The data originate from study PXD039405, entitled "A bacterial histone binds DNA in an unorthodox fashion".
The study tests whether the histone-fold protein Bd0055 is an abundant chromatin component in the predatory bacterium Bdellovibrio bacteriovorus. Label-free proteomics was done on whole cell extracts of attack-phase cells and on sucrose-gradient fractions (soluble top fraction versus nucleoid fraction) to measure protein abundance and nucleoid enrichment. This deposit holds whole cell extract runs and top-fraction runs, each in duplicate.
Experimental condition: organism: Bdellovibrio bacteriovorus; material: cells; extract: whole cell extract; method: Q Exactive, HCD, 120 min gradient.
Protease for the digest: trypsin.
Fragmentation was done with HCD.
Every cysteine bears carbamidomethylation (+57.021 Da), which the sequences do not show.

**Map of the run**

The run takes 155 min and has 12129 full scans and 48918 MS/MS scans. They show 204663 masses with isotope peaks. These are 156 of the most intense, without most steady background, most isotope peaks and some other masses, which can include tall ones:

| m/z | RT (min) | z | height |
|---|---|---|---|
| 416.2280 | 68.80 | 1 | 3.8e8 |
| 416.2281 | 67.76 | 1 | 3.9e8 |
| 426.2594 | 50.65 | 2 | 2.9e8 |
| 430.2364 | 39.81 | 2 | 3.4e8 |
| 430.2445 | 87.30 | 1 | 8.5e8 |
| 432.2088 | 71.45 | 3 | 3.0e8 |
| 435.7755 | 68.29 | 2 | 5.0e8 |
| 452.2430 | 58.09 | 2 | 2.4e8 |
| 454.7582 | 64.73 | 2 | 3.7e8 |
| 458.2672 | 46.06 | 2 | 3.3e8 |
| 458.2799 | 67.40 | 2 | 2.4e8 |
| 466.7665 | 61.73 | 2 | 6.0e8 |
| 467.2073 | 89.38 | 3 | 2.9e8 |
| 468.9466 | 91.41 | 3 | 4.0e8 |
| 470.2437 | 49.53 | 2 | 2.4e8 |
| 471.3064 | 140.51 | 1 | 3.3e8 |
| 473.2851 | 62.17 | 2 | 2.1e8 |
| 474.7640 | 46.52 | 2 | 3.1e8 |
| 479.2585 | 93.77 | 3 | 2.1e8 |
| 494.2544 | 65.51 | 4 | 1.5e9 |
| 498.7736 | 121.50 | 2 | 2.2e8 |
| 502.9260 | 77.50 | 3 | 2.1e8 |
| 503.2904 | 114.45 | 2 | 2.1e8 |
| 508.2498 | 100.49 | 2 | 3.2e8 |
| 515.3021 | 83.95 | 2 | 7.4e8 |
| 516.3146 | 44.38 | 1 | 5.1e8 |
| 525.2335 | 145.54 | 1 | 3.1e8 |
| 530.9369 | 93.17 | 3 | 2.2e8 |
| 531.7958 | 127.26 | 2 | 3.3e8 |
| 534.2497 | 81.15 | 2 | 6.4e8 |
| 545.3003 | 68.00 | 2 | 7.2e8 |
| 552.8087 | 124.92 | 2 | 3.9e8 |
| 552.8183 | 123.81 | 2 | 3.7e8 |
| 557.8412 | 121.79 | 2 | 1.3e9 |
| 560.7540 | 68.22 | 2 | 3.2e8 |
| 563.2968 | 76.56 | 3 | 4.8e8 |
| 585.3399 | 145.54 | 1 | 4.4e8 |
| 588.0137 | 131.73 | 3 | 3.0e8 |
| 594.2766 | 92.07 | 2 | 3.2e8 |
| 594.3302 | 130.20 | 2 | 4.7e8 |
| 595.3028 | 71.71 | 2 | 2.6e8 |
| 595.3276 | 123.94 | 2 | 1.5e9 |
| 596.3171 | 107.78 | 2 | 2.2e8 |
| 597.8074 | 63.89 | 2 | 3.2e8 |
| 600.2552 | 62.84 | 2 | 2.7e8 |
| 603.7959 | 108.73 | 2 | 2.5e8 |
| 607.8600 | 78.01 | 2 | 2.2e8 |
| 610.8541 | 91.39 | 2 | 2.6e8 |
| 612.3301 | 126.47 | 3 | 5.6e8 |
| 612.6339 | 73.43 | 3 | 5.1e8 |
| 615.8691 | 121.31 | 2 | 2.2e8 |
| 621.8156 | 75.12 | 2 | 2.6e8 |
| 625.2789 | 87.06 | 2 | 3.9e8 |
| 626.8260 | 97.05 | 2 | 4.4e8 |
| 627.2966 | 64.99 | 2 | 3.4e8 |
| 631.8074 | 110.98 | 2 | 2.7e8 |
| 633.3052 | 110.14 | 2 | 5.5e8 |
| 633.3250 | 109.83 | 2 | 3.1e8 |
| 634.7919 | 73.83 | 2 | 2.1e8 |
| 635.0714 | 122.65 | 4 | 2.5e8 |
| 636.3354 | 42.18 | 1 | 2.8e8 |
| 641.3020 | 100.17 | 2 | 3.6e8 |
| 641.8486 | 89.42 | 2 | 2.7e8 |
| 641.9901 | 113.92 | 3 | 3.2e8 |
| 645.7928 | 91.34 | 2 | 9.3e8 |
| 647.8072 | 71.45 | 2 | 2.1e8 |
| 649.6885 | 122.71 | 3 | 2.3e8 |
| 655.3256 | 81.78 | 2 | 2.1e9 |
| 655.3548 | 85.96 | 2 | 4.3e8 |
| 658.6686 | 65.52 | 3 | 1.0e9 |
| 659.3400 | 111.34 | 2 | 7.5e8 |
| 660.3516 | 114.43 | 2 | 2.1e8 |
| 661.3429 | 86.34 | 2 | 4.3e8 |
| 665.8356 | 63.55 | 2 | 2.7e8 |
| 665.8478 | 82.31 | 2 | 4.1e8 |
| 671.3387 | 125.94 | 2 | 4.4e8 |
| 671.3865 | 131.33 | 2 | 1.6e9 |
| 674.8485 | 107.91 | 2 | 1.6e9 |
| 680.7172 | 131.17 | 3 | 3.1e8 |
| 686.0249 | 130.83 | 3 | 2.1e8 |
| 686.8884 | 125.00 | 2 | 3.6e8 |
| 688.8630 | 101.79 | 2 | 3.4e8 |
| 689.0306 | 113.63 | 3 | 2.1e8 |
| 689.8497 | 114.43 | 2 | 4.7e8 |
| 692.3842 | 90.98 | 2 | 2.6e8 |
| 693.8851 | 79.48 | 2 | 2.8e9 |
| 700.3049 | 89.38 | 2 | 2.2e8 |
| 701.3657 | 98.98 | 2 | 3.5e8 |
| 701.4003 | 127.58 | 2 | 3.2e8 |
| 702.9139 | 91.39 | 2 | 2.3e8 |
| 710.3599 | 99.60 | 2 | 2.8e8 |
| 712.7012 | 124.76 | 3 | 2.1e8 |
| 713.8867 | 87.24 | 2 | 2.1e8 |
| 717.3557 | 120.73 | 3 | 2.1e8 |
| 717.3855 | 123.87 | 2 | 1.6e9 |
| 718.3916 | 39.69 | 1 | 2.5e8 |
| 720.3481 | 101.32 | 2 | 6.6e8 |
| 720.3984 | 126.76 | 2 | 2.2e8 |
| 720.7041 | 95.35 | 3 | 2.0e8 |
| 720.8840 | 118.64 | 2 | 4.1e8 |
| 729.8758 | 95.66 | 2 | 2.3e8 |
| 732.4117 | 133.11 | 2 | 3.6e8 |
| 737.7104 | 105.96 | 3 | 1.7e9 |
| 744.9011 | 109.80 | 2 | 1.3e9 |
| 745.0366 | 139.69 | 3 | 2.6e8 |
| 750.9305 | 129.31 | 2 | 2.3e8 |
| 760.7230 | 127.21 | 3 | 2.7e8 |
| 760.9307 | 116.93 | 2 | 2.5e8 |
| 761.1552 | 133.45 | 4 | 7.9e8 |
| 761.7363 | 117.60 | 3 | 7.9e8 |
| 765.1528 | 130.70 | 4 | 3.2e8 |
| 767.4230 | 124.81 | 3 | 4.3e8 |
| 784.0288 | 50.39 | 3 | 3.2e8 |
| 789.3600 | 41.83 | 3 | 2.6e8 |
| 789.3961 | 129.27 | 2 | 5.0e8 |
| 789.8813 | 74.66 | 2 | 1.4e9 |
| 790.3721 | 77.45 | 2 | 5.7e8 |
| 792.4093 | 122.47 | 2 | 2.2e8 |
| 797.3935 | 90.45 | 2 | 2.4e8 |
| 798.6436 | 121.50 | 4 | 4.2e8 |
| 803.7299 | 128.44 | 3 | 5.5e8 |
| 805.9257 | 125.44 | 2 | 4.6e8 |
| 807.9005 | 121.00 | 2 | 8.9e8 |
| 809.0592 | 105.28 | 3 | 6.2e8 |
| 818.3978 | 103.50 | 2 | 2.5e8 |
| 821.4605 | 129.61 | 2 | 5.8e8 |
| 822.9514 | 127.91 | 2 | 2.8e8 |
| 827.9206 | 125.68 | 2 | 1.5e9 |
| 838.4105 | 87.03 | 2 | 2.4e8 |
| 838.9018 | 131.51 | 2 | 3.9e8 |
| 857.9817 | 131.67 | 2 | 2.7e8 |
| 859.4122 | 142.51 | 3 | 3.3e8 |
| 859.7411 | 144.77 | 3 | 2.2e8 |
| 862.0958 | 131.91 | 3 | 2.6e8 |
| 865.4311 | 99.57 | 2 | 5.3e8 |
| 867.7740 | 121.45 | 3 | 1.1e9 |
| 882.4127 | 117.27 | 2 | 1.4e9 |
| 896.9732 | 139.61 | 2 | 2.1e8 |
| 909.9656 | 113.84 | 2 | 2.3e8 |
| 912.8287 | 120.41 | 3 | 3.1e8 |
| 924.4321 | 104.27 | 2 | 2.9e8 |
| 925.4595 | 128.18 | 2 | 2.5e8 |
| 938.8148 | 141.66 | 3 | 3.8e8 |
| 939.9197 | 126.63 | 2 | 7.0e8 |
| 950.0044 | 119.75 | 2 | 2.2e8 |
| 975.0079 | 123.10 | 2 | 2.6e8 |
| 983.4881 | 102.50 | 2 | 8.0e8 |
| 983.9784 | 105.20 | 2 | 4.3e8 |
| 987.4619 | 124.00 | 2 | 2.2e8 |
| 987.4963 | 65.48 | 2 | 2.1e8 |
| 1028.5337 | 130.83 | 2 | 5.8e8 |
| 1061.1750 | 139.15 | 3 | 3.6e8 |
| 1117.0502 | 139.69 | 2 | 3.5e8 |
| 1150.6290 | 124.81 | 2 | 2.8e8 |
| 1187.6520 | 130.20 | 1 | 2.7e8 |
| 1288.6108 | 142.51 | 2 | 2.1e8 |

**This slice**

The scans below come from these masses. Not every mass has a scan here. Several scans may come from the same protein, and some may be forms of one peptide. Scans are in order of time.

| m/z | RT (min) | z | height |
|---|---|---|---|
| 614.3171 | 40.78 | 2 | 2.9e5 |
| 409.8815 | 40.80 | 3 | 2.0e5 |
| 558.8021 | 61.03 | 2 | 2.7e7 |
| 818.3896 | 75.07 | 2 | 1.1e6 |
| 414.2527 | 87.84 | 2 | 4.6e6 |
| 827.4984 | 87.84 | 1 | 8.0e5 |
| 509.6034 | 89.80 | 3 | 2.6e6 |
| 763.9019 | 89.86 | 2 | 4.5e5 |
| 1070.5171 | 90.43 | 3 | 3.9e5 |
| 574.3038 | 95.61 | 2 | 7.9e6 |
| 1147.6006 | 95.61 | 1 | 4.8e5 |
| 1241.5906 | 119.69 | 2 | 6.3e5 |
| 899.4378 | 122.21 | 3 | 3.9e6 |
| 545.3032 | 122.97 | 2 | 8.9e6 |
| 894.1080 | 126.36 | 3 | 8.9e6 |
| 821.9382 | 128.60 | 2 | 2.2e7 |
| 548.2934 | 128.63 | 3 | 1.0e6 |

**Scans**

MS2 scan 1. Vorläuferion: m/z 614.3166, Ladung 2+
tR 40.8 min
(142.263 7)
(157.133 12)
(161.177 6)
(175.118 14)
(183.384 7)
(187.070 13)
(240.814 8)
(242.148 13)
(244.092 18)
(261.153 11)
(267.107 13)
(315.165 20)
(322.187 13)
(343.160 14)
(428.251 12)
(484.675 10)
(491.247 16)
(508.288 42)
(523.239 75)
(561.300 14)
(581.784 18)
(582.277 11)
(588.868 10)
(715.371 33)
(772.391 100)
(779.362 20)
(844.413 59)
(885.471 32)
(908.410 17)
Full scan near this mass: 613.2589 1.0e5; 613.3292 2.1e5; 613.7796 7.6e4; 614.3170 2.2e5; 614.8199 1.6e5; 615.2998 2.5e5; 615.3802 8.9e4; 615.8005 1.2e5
Proposed sequence: GEGVIPERENK (90%)
Protein: ABC-type lipoprotein transporter, permease protein (lolC2, Q6MIJ1)
Annotated peaks: {"261.153": "y2", "772.391": "y6", "885.471": "y7", "187.070": "b2", "244.092": "b3", "343.160": "b4", "315.165": "a4"}

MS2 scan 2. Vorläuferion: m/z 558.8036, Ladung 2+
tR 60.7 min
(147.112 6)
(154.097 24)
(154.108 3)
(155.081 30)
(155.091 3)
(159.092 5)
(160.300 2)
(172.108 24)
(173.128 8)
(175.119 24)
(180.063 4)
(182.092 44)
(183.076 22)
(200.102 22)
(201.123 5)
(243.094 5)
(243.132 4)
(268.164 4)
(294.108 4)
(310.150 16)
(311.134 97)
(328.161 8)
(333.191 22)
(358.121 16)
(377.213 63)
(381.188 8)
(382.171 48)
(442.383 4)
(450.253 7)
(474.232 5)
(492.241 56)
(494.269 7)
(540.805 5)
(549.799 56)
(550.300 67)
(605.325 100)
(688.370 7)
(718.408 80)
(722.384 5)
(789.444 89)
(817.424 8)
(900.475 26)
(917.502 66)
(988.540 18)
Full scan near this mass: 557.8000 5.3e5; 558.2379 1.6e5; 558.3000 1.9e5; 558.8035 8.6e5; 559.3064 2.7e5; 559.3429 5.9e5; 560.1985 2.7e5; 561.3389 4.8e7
Proposed sequence: QAQALLDTTR (99%)
Protein: ABC-type lipoprotein transporter, permease protein (lolC2, Q6MIJ1)
Annotated peaks: {"175.119": "y1", "377.213": "y3", "492.241": "y4", "605.325": "y5", "718.408": "y6", "789.444": "y7", "917.502": "y8", "988.540": "y9", "200.102": "b2", "328.161": "b3", "474.232": "y4-H2O", "900.475": "y8-NH3", "450.253": "y8-H2O²⁺", "182.092": "b2-H2O", "183.076": "b2-NH3", "310.150": "b3-H2O", "311.134": "b3-NH3", "381.188": "b4-H2O", "382.171": "b4-NH3", "494.269": "b5-H2O", "722.384": "b7-H2O", "172.108": "a2", "549.799": "prec-H2O²⁺", "550.300": "prec-H2O²⁺ M+1"}

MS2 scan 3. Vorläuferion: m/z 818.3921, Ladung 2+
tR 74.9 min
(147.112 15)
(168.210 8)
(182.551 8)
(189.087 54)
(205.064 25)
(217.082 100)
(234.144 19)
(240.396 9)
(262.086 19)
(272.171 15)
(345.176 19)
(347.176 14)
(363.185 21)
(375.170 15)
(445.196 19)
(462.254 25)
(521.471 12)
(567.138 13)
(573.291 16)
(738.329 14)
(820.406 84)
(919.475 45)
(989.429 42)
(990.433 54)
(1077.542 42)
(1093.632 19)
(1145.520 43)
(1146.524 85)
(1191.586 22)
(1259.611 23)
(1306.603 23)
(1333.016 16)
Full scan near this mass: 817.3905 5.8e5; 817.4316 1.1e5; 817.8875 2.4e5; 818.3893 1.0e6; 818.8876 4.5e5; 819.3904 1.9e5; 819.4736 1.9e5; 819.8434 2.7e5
Proposed sequence: unidentified

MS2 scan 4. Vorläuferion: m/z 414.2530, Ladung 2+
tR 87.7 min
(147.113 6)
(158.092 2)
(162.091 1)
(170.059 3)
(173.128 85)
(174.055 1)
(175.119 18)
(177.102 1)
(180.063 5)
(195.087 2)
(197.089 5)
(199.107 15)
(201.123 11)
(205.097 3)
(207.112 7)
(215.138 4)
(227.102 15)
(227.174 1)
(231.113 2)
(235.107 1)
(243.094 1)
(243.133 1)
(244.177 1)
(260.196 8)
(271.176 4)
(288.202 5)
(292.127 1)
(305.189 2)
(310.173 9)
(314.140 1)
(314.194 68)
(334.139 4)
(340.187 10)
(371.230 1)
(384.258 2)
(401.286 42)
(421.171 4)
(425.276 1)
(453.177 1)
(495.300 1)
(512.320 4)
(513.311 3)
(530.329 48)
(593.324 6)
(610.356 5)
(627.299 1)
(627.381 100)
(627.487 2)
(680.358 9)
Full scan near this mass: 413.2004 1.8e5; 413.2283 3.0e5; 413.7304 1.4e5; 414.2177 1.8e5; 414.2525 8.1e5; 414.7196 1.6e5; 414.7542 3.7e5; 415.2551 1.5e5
Proposed sequence: SIPELLR (99%)
Protein: ABC-type lipoprotein transporter, permease protein (lolC2, Q6MIJ1)
Annotated peaks: {"175.119": "y1", "288.202": "y2", "401.286": "y3", "530.329": "y4", "627.381": "y5", "314.194": "y5²⁺", "201.123": "b2", "158.092": "y1-NH3", "271.176": "y2-NH3", "384.258": "y3-NH3", "512.320": "y4-H2O", "610.356": "y5-NH3", "305.189": "y5-H2O²⁺", "173.128": "a2", "199.107": "PE-CO internal", "215.138": "EL-CO internal", "227.102": "PE internal", "227.174": "LL internal", "243.133": "EL internal", "340.187": "IPE internal"}

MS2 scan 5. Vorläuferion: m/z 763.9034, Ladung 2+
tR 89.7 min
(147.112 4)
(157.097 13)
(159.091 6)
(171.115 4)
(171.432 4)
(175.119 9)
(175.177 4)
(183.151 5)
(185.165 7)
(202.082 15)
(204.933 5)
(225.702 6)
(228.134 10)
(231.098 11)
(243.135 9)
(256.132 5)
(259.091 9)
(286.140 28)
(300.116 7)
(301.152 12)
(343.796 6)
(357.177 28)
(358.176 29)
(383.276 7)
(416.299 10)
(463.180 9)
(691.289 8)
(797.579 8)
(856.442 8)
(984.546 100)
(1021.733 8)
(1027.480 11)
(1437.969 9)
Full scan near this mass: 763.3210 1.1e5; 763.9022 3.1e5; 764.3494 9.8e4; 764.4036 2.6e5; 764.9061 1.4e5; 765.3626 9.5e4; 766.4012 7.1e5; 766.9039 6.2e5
Proposed sequence: GVEAWPAVDADLRK (90%)
Protein: ABC-type lipoprotein transporter, permease protein (lolC2, Q6MIJ1)
Annotated peaks: {"147.112": "y1", "416.299": "y3", "984.546": "y9", "157.097": "b2", "286.140": "b3", "357.177": "b4", "159.091": "imm W"}

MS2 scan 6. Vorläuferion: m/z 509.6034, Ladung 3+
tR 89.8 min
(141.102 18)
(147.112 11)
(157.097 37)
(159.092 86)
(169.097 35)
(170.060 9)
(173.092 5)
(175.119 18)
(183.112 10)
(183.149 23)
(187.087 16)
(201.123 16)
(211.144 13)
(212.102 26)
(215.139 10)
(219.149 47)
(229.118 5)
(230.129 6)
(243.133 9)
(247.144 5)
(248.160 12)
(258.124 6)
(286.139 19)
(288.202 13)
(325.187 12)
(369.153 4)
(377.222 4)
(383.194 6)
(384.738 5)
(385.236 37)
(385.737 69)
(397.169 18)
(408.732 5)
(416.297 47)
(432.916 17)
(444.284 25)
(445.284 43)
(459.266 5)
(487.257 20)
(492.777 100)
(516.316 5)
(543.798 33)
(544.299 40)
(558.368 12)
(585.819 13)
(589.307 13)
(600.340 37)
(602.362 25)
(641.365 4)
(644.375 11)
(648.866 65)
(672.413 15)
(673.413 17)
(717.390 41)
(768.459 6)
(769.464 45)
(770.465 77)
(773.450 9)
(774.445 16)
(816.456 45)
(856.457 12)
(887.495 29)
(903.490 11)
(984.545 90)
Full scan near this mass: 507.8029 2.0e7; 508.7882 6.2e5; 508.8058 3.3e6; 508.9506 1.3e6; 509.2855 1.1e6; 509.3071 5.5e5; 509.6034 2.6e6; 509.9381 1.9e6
The same neutral mass as scan 5, at another charge and at about the same time. The peaks in common include scan 5's b2, b3, y1, y3 and y9.
Proposed sequence: GVEAWPAVDADLRK (99%)
Protein: ABC-type lipoprotein transporter, permease protein (lolC2, Q6MIJ1)
Annotated peaks: {"147.112": "y1", "416.297": "y3", "602.362": "y5", "717.390": "y6", "816.456": "y7", "408.732": "y7²⁺", "887.495": "y8", "984.545": "y9", "492.777": "y9²⁺", "585.819": "y10²⁺", "157.097": "b2", "286.139": "b3", "383.194": "PAVD internal", "159.092": "imm W"}

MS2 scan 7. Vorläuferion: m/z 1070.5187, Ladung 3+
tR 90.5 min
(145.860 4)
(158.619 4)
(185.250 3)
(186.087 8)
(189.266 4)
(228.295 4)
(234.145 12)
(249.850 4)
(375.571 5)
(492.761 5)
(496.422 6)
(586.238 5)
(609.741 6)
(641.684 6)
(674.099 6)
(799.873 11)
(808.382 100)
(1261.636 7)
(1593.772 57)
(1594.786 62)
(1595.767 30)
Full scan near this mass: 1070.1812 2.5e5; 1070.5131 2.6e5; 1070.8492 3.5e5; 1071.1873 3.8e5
Proposed sequence: unknown

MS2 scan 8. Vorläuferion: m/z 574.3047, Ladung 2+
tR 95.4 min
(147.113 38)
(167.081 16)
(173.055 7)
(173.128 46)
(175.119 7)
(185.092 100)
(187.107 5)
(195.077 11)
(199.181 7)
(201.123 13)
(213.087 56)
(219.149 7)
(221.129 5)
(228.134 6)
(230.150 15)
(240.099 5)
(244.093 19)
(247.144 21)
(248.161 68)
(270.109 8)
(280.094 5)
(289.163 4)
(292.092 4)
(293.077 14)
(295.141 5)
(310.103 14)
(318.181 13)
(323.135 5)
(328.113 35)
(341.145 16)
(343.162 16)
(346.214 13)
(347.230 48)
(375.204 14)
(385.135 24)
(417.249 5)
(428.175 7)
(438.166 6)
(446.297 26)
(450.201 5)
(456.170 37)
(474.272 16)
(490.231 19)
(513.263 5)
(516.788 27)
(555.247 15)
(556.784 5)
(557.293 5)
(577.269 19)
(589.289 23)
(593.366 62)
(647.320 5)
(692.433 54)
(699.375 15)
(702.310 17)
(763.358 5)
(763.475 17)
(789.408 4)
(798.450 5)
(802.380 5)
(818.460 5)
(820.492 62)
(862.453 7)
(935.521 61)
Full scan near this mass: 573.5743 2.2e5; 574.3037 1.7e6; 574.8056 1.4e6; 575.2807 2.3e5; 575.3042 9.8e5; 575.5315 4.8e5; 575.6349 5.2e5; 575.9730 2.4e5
Proposed sequence: DPDGAVFVVTK (99%)
Protein: Fimbrial assembly protein (pilP, Q6MPI7)
Annotated peaks: {"147.113": "y1", "248.161": "y2", "347.230": "y3", "446.297": "y4", "593.366": "y5", "692.433": "y6", "763.475": "y7", "820.492": "y8", "935.521": "y9", "516.788": "y10²⁺", "213.087": "b2", "328.113": "b3", "385.135": "b4", "456.170": "b5", "555.247": "b6", "702.310": "b7", "230.150": "y2-H2O", "195.077": "b2-H2O", "310.103": "b3-H2O", "438.166": "b5-H2O", "185.092": "a2", "428.175": "a5", "173.055": "DG internal", "173.128": "VT-CO internal", "201.123": "VT internal", "219.149": "VF-CO internal", "228.134": "GAV internal", "244.093": "DGA internal", "247.144": "VF internal", "270.109": "PDG internal", "318.181": "AVF internal", "341.145": "PDGA internal", "343.162": "DGAV internal", "346.214": "VFV internal", "375.204": "GAVF internal", "417.249": "AVFV internal"}

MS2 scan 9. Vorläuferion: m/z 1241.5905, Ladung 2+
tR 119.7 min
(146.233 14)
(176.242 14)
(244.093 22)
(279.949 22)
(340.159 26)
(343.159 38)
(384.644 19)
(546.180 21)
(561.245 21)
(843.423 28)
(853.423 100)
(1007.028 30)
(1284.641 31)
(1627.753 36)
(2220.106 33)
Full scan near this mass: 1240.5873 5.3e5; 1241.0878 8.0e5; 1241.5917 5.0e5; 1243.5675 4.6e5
Proposed sequence: ENVIHGYYGYGQVFPQNYFGK via the M+2 peak (60%); alternatively anything else (40%)
Protein: ABC-type lipoprotein transporter, permease protein (lolC2, Q6MIJ1), if the peptide is right
Annotated peaks: {"853.423": "y7", "1284.641": "y11", "244.093": "b2", "343.159": "b3", "1627.753": "b14", "340.159": "PQN internal"}

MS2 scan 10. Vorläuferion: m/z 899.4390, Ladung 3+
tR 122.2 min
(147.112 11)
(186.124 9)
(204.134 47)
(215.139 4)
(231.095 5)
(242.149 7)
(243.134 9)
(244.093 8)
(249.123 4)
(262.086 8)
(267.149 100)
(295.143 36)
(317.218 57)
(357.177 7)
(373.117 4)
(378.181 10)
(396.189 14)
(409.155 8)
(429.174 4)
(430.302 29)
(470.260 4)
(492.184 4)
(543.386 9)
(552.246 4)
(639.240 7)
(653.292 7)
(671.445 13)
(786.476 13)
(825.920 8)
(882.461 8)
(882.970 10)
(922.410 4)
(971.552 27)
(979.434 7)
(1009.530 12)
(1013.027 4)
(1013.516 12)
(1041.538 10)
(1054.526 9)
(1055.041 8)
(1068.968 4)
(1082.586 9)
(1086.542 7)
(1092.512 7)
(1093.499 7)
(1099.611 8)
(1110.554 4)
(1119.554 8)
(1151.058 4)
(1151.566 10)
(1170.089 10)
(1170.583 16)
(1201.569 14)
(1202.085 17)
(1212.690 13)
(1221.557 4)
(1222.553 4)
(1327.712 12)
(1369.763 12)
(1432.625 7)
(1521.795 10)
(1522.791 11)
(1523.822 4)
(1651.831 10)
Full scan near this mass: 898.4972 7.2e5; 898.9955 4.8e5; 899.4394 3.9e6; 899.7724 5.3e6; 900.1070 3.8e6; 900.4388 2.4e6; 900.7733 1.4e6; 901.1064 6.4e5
Proposed sequence: FFTEM(+15.99)NFIEGHDLQGQDQIILGK (99%)
Protein: ABC-type lipoprotein transporter, permease protein (lolC2, Q6MIJ1)
Annotated peaks: {"147.112": "y1", "204.134": "y2", "317.218": "y3", "430.302": "y4", "543.386": "y5", "671.445": "y6", "786.476": "y7", "971.552": "y9", "1099.611": "y10", "1212.690": "y11", "1327.712": "y12", "1521.795": "y14", "825.920": "y15²⁺", "882.461": "y16²⁺", "1013.027": "y18²⁺", "1086.542": "y19²⁺", "1151.058": "y20²⁺", "1201.569": "y21²⁺", "295.143": "b2", "396.189": "b3", "186.124": "y2-H2O", "1082.586": "y10-NH3", "378.181": "b3-H2O", "267.149": "a2", "215.139": "IE-CO internal", "231.095": "TE internal", "242.149": "LQ internal", "243.134": "IE internal", "244.093": "QD internal", "249.123": "FT internal", "262.086": "M(+15.99)N internal", "357.177": "DLQ internal", "409.155": "M(+15.99)NF internal", "429.174": "QGQD internal", "470.260": "DQII internal", "882.970": "y16²⁺ M+1", "1151.566": "y20²⁺ M+1", "1522.791": "y14 M+1"}

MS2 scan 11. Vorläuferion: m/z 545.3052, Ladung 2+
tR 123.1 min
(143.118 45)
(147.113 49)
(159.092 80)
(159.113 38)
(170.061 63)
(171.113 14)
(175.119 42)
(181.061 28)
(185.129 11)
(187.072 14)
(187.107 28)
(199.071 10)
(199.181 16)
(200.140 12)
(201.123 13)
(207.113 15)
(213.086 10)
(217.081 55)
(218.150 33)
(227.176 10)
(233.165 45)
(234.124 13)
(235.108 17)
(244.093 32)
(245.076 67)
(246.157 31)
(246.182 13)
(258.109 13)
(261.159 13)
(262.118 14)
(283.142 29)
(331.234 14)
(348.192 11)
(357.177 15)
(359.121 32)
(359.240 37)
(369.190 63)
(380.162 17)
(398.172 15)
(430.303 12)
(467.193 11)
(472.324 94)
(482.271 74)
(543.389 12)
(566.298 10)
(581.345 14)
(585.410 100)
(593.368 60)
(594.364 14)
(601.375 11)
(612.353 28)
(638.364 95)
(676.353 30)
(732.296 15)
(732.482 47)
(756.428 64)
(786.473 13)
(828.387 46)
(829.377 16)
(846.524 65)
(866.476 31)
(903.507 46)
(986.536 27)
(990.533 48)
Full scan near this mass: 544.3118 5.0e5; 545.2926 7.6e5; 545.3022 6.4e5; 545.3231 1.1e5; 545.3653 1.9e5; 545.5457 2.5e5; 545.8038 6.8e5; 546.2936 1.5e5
Proposed sequence: VSFYSFIVK (99%)
Protein: ABC-type lipoprotein transporter, permease protein (lolC2, Q6MIJ1)
Annotated peaks: {"147.113": "y1", "246.182": "y2", "593.368": "y5", "756.428": "y6", "903.507": "y7", "990.533": "y8", "187.107": "b2", "159.113": "a2"}

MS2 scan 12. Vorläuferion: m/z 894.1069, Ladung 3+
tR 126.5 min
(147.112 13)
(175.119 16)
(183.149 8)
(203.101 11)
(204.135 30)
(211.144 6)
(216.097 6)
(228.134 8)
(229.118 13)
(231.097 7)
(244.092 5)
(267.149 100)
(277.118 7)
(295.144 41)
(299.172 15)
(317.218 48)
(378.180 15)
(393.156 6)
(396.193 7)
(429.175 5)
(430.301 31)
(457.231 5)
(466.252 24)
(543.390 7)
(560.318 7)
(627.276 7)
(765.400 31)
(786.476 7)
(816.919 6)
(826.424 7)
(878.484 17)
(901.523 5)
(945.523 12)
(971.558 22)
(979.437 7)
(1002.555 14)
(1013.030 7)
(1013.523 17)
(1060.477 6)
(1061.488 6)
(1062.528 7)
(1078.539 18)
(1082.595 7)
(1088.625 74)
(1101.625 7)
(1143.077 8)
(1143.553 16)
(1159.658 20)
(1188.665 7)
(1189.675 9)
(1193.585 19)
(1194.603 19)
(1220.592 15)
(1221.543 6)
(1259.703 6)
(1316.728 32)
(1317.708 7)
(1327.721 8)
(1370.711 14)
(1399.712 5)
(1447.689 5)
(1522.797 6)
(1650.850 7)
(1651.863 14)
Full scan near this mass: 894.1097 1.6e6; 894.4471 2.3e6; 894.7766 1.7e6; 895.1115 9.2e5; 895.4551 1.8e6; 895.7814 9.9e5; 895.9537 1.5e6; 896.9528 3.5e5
Against scan 10, this peptide measures about 16.00 Da lighter. The peaks in common include that scan's y2, y3, y4, y5, y7, y9, y12 and y18²⁺. Shifted by that mass, divided by the ion's charge: scan 10's y19²⁺ to 1078.539, y20²⁺ to 1143.077, y21²⁺ to 1193.585.
Proposed sequence: FFTEMNFIEGHDLQGQDQIILGK (99%)
Protein: ABC-type lipoprotein transporter, permease protein (lolC2, Q6MIJ1)
Annotated peaks: {"147.112": "y1", "204.135": "y2", "317.218": "y3", "430.301": "y4", "543.390": "y5", "786.476": "y7", "971.558": "y9", "1327.721": "y12", "1650.850": "y15", "1013.030": "y18²⁺", "1078.539": "y19²⁺", "1143.077": "y20²⁺", "1193.585": "y21²⁺", "295.144": "b2", "396.193": "b3", "1082.595": "y10-NH3", "816.919": "y15-H2O²⁺", "378.180": "b3-H2O", "1060.477": "b18-H2O²⁺", "267.149": "a2", "203.101": "TE-CO internal", "216.097": "QD-CO internal", "229.118": "DL internal", "231.097": "TE internal", "244.092": "QD internal", "299.172": "LQG internal", "429.175": "QGQD internal", "1013.523": "y18²⁺ M+1"}

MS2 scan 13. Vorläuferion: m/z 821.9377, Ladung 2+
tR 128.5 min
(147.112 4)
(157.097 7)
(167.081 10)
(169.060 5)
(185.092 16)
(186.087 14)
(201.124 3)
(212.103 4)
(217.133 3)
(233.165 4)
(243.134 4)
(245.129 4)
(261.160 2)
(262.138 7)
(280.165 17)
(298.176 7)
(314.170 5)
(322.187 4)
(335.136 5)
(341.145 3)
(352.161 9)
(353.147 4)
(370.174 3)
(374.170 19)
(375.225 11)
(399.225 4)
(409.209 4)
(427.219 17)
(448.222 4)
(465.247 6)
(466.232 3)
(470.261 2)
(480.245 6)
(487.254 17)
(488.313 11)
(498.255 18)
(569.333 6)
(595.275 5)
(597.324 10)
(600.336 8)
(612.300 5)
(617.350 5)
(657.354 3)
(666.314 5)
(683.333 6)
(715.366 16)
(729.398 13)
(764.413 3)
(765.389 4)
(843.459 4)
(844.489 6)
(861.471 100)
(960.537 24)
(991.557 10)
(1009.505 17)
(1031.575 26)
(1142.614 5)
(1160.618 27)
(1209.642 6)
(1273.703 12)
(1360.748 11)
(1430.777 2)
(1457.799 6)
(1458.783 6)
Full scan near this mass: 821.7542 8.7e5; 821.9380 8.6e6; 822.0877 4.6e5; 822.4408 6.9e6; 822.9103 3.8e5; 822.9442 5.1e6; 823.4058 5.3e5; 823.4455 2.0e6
Proposed sequence: ANPSLEAVPFEILDK (99%)
Protein: ABC-type lipoprotein transporter, permease protein (lolC2, Q6MIJ1)
Annotated peaks: {"147.112": "y1", "262.138": "y2", "375.225": "y3", "488.313": "y4", "617.350": "y5", "764.413": "y6", "861.471": "y7", "960.537": "y8", "1031.575": "y9", "1160.618": "y10", "1273.703": "y11", "1360.748": "y12", "1457.799": "y13", "729.398": "y13²⁺", "186.087": "b2", "370.174": "b4", "612.300": "b6", "683.333": "b7", "843.459": "y7-H2O", "1142.614": "y10-H2O", "169.060": "b2-NH3", "352.161": "b4-H2O", "353.147": "b4-NH3", "465.247": "b5-H2O", "466.232": "b5-NH3", "595.275": "b6-NH3", "666.314": "b7-NH3", "765.389": "b8-NH3", "1009.505": "b10-NH3", "157.097": "PS-CO internal", "167.081": "PS-H2O internal", "185.092": "PS internal", "201.124": "SL internal", "212.103": "NP internal", "217.133": "PF-CO internal", "243.134": "LE internal", "245.129": "PF internal", "280.165": "PSL-H2O internal", "298.176": "PSL internal", "314.170": "LEA internal", "374.170": "PFE internal", "427.219": "PSLE internal", "487.254": "PFEI internal", "498.255": "PSLEA internal", "597.324": "PSLEAV internal", "600.336": "PFEIL internal", "715.366": "PFEILD internal"}

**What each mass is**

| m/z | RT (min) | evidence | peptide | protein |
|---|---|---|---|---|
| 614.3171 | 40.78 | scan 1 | GEGVIPERENK | lolC2 |
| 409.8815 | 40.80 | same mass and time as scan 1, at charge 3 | GEGVIPERENK | lolC2 |
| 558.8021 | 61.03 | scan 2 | QAQALLDTTR | lolC2 |
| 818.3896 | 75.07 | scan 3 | unlabelled | - |
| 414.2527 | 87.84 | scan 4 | SIPELLR | lolC2 |
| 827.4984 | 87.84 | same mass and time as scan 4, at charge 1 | SIPELLR | lolC2 |
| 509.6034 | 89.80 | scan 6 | GVEAWPAVDADLRK | lolC2 |
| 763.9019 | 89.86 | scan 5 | GVEAWPAVDADLRK | lolC2 |
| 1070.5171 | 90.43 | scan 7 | unlabelled | - |
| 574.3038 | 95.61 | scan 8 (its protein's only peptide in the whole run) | DPDGAVFVVTK | pilP (rests on one peptide) |
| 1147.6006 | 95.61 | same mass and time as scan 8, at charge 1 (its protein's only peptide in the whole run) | DPDGAVFVVTK | pilP (rests on one peptide) |
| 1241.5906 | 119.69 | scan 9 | ENVIHGYYGYGQVFPQNYFGK via the M+2 peak (uncertain) | lolC2, if the peptide is right |
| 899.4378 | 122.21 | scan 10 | FFTEM(+15.99)NFIEGHDLQGQDQIILGK | lolC2 |
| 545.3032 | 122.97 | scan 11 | VSFYSFIVK | lolC2 |
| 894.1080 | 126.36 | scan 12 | FFTEMNFIEGHDLQGQDQIILGK | lolC2 |
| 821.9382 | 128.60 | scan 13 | ANPSLEAVPFEILDK | lolC2 |
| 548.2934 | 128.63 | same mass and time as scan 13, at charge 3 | ANPSLEAVPFEILDK | lolC2 |

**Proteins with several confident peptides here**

- Scans 1, 2, 4, 5, 6, 10, 11, 12 and 13: 7 peptides of ABC-type lipoprotein transporter, permease protein (lolC2, Q6MIJ1). These scans cover residues 102-110, 119-152, 206-215, 225-253 and 394-400 of its 402 residues. Scan 9 may belong here too.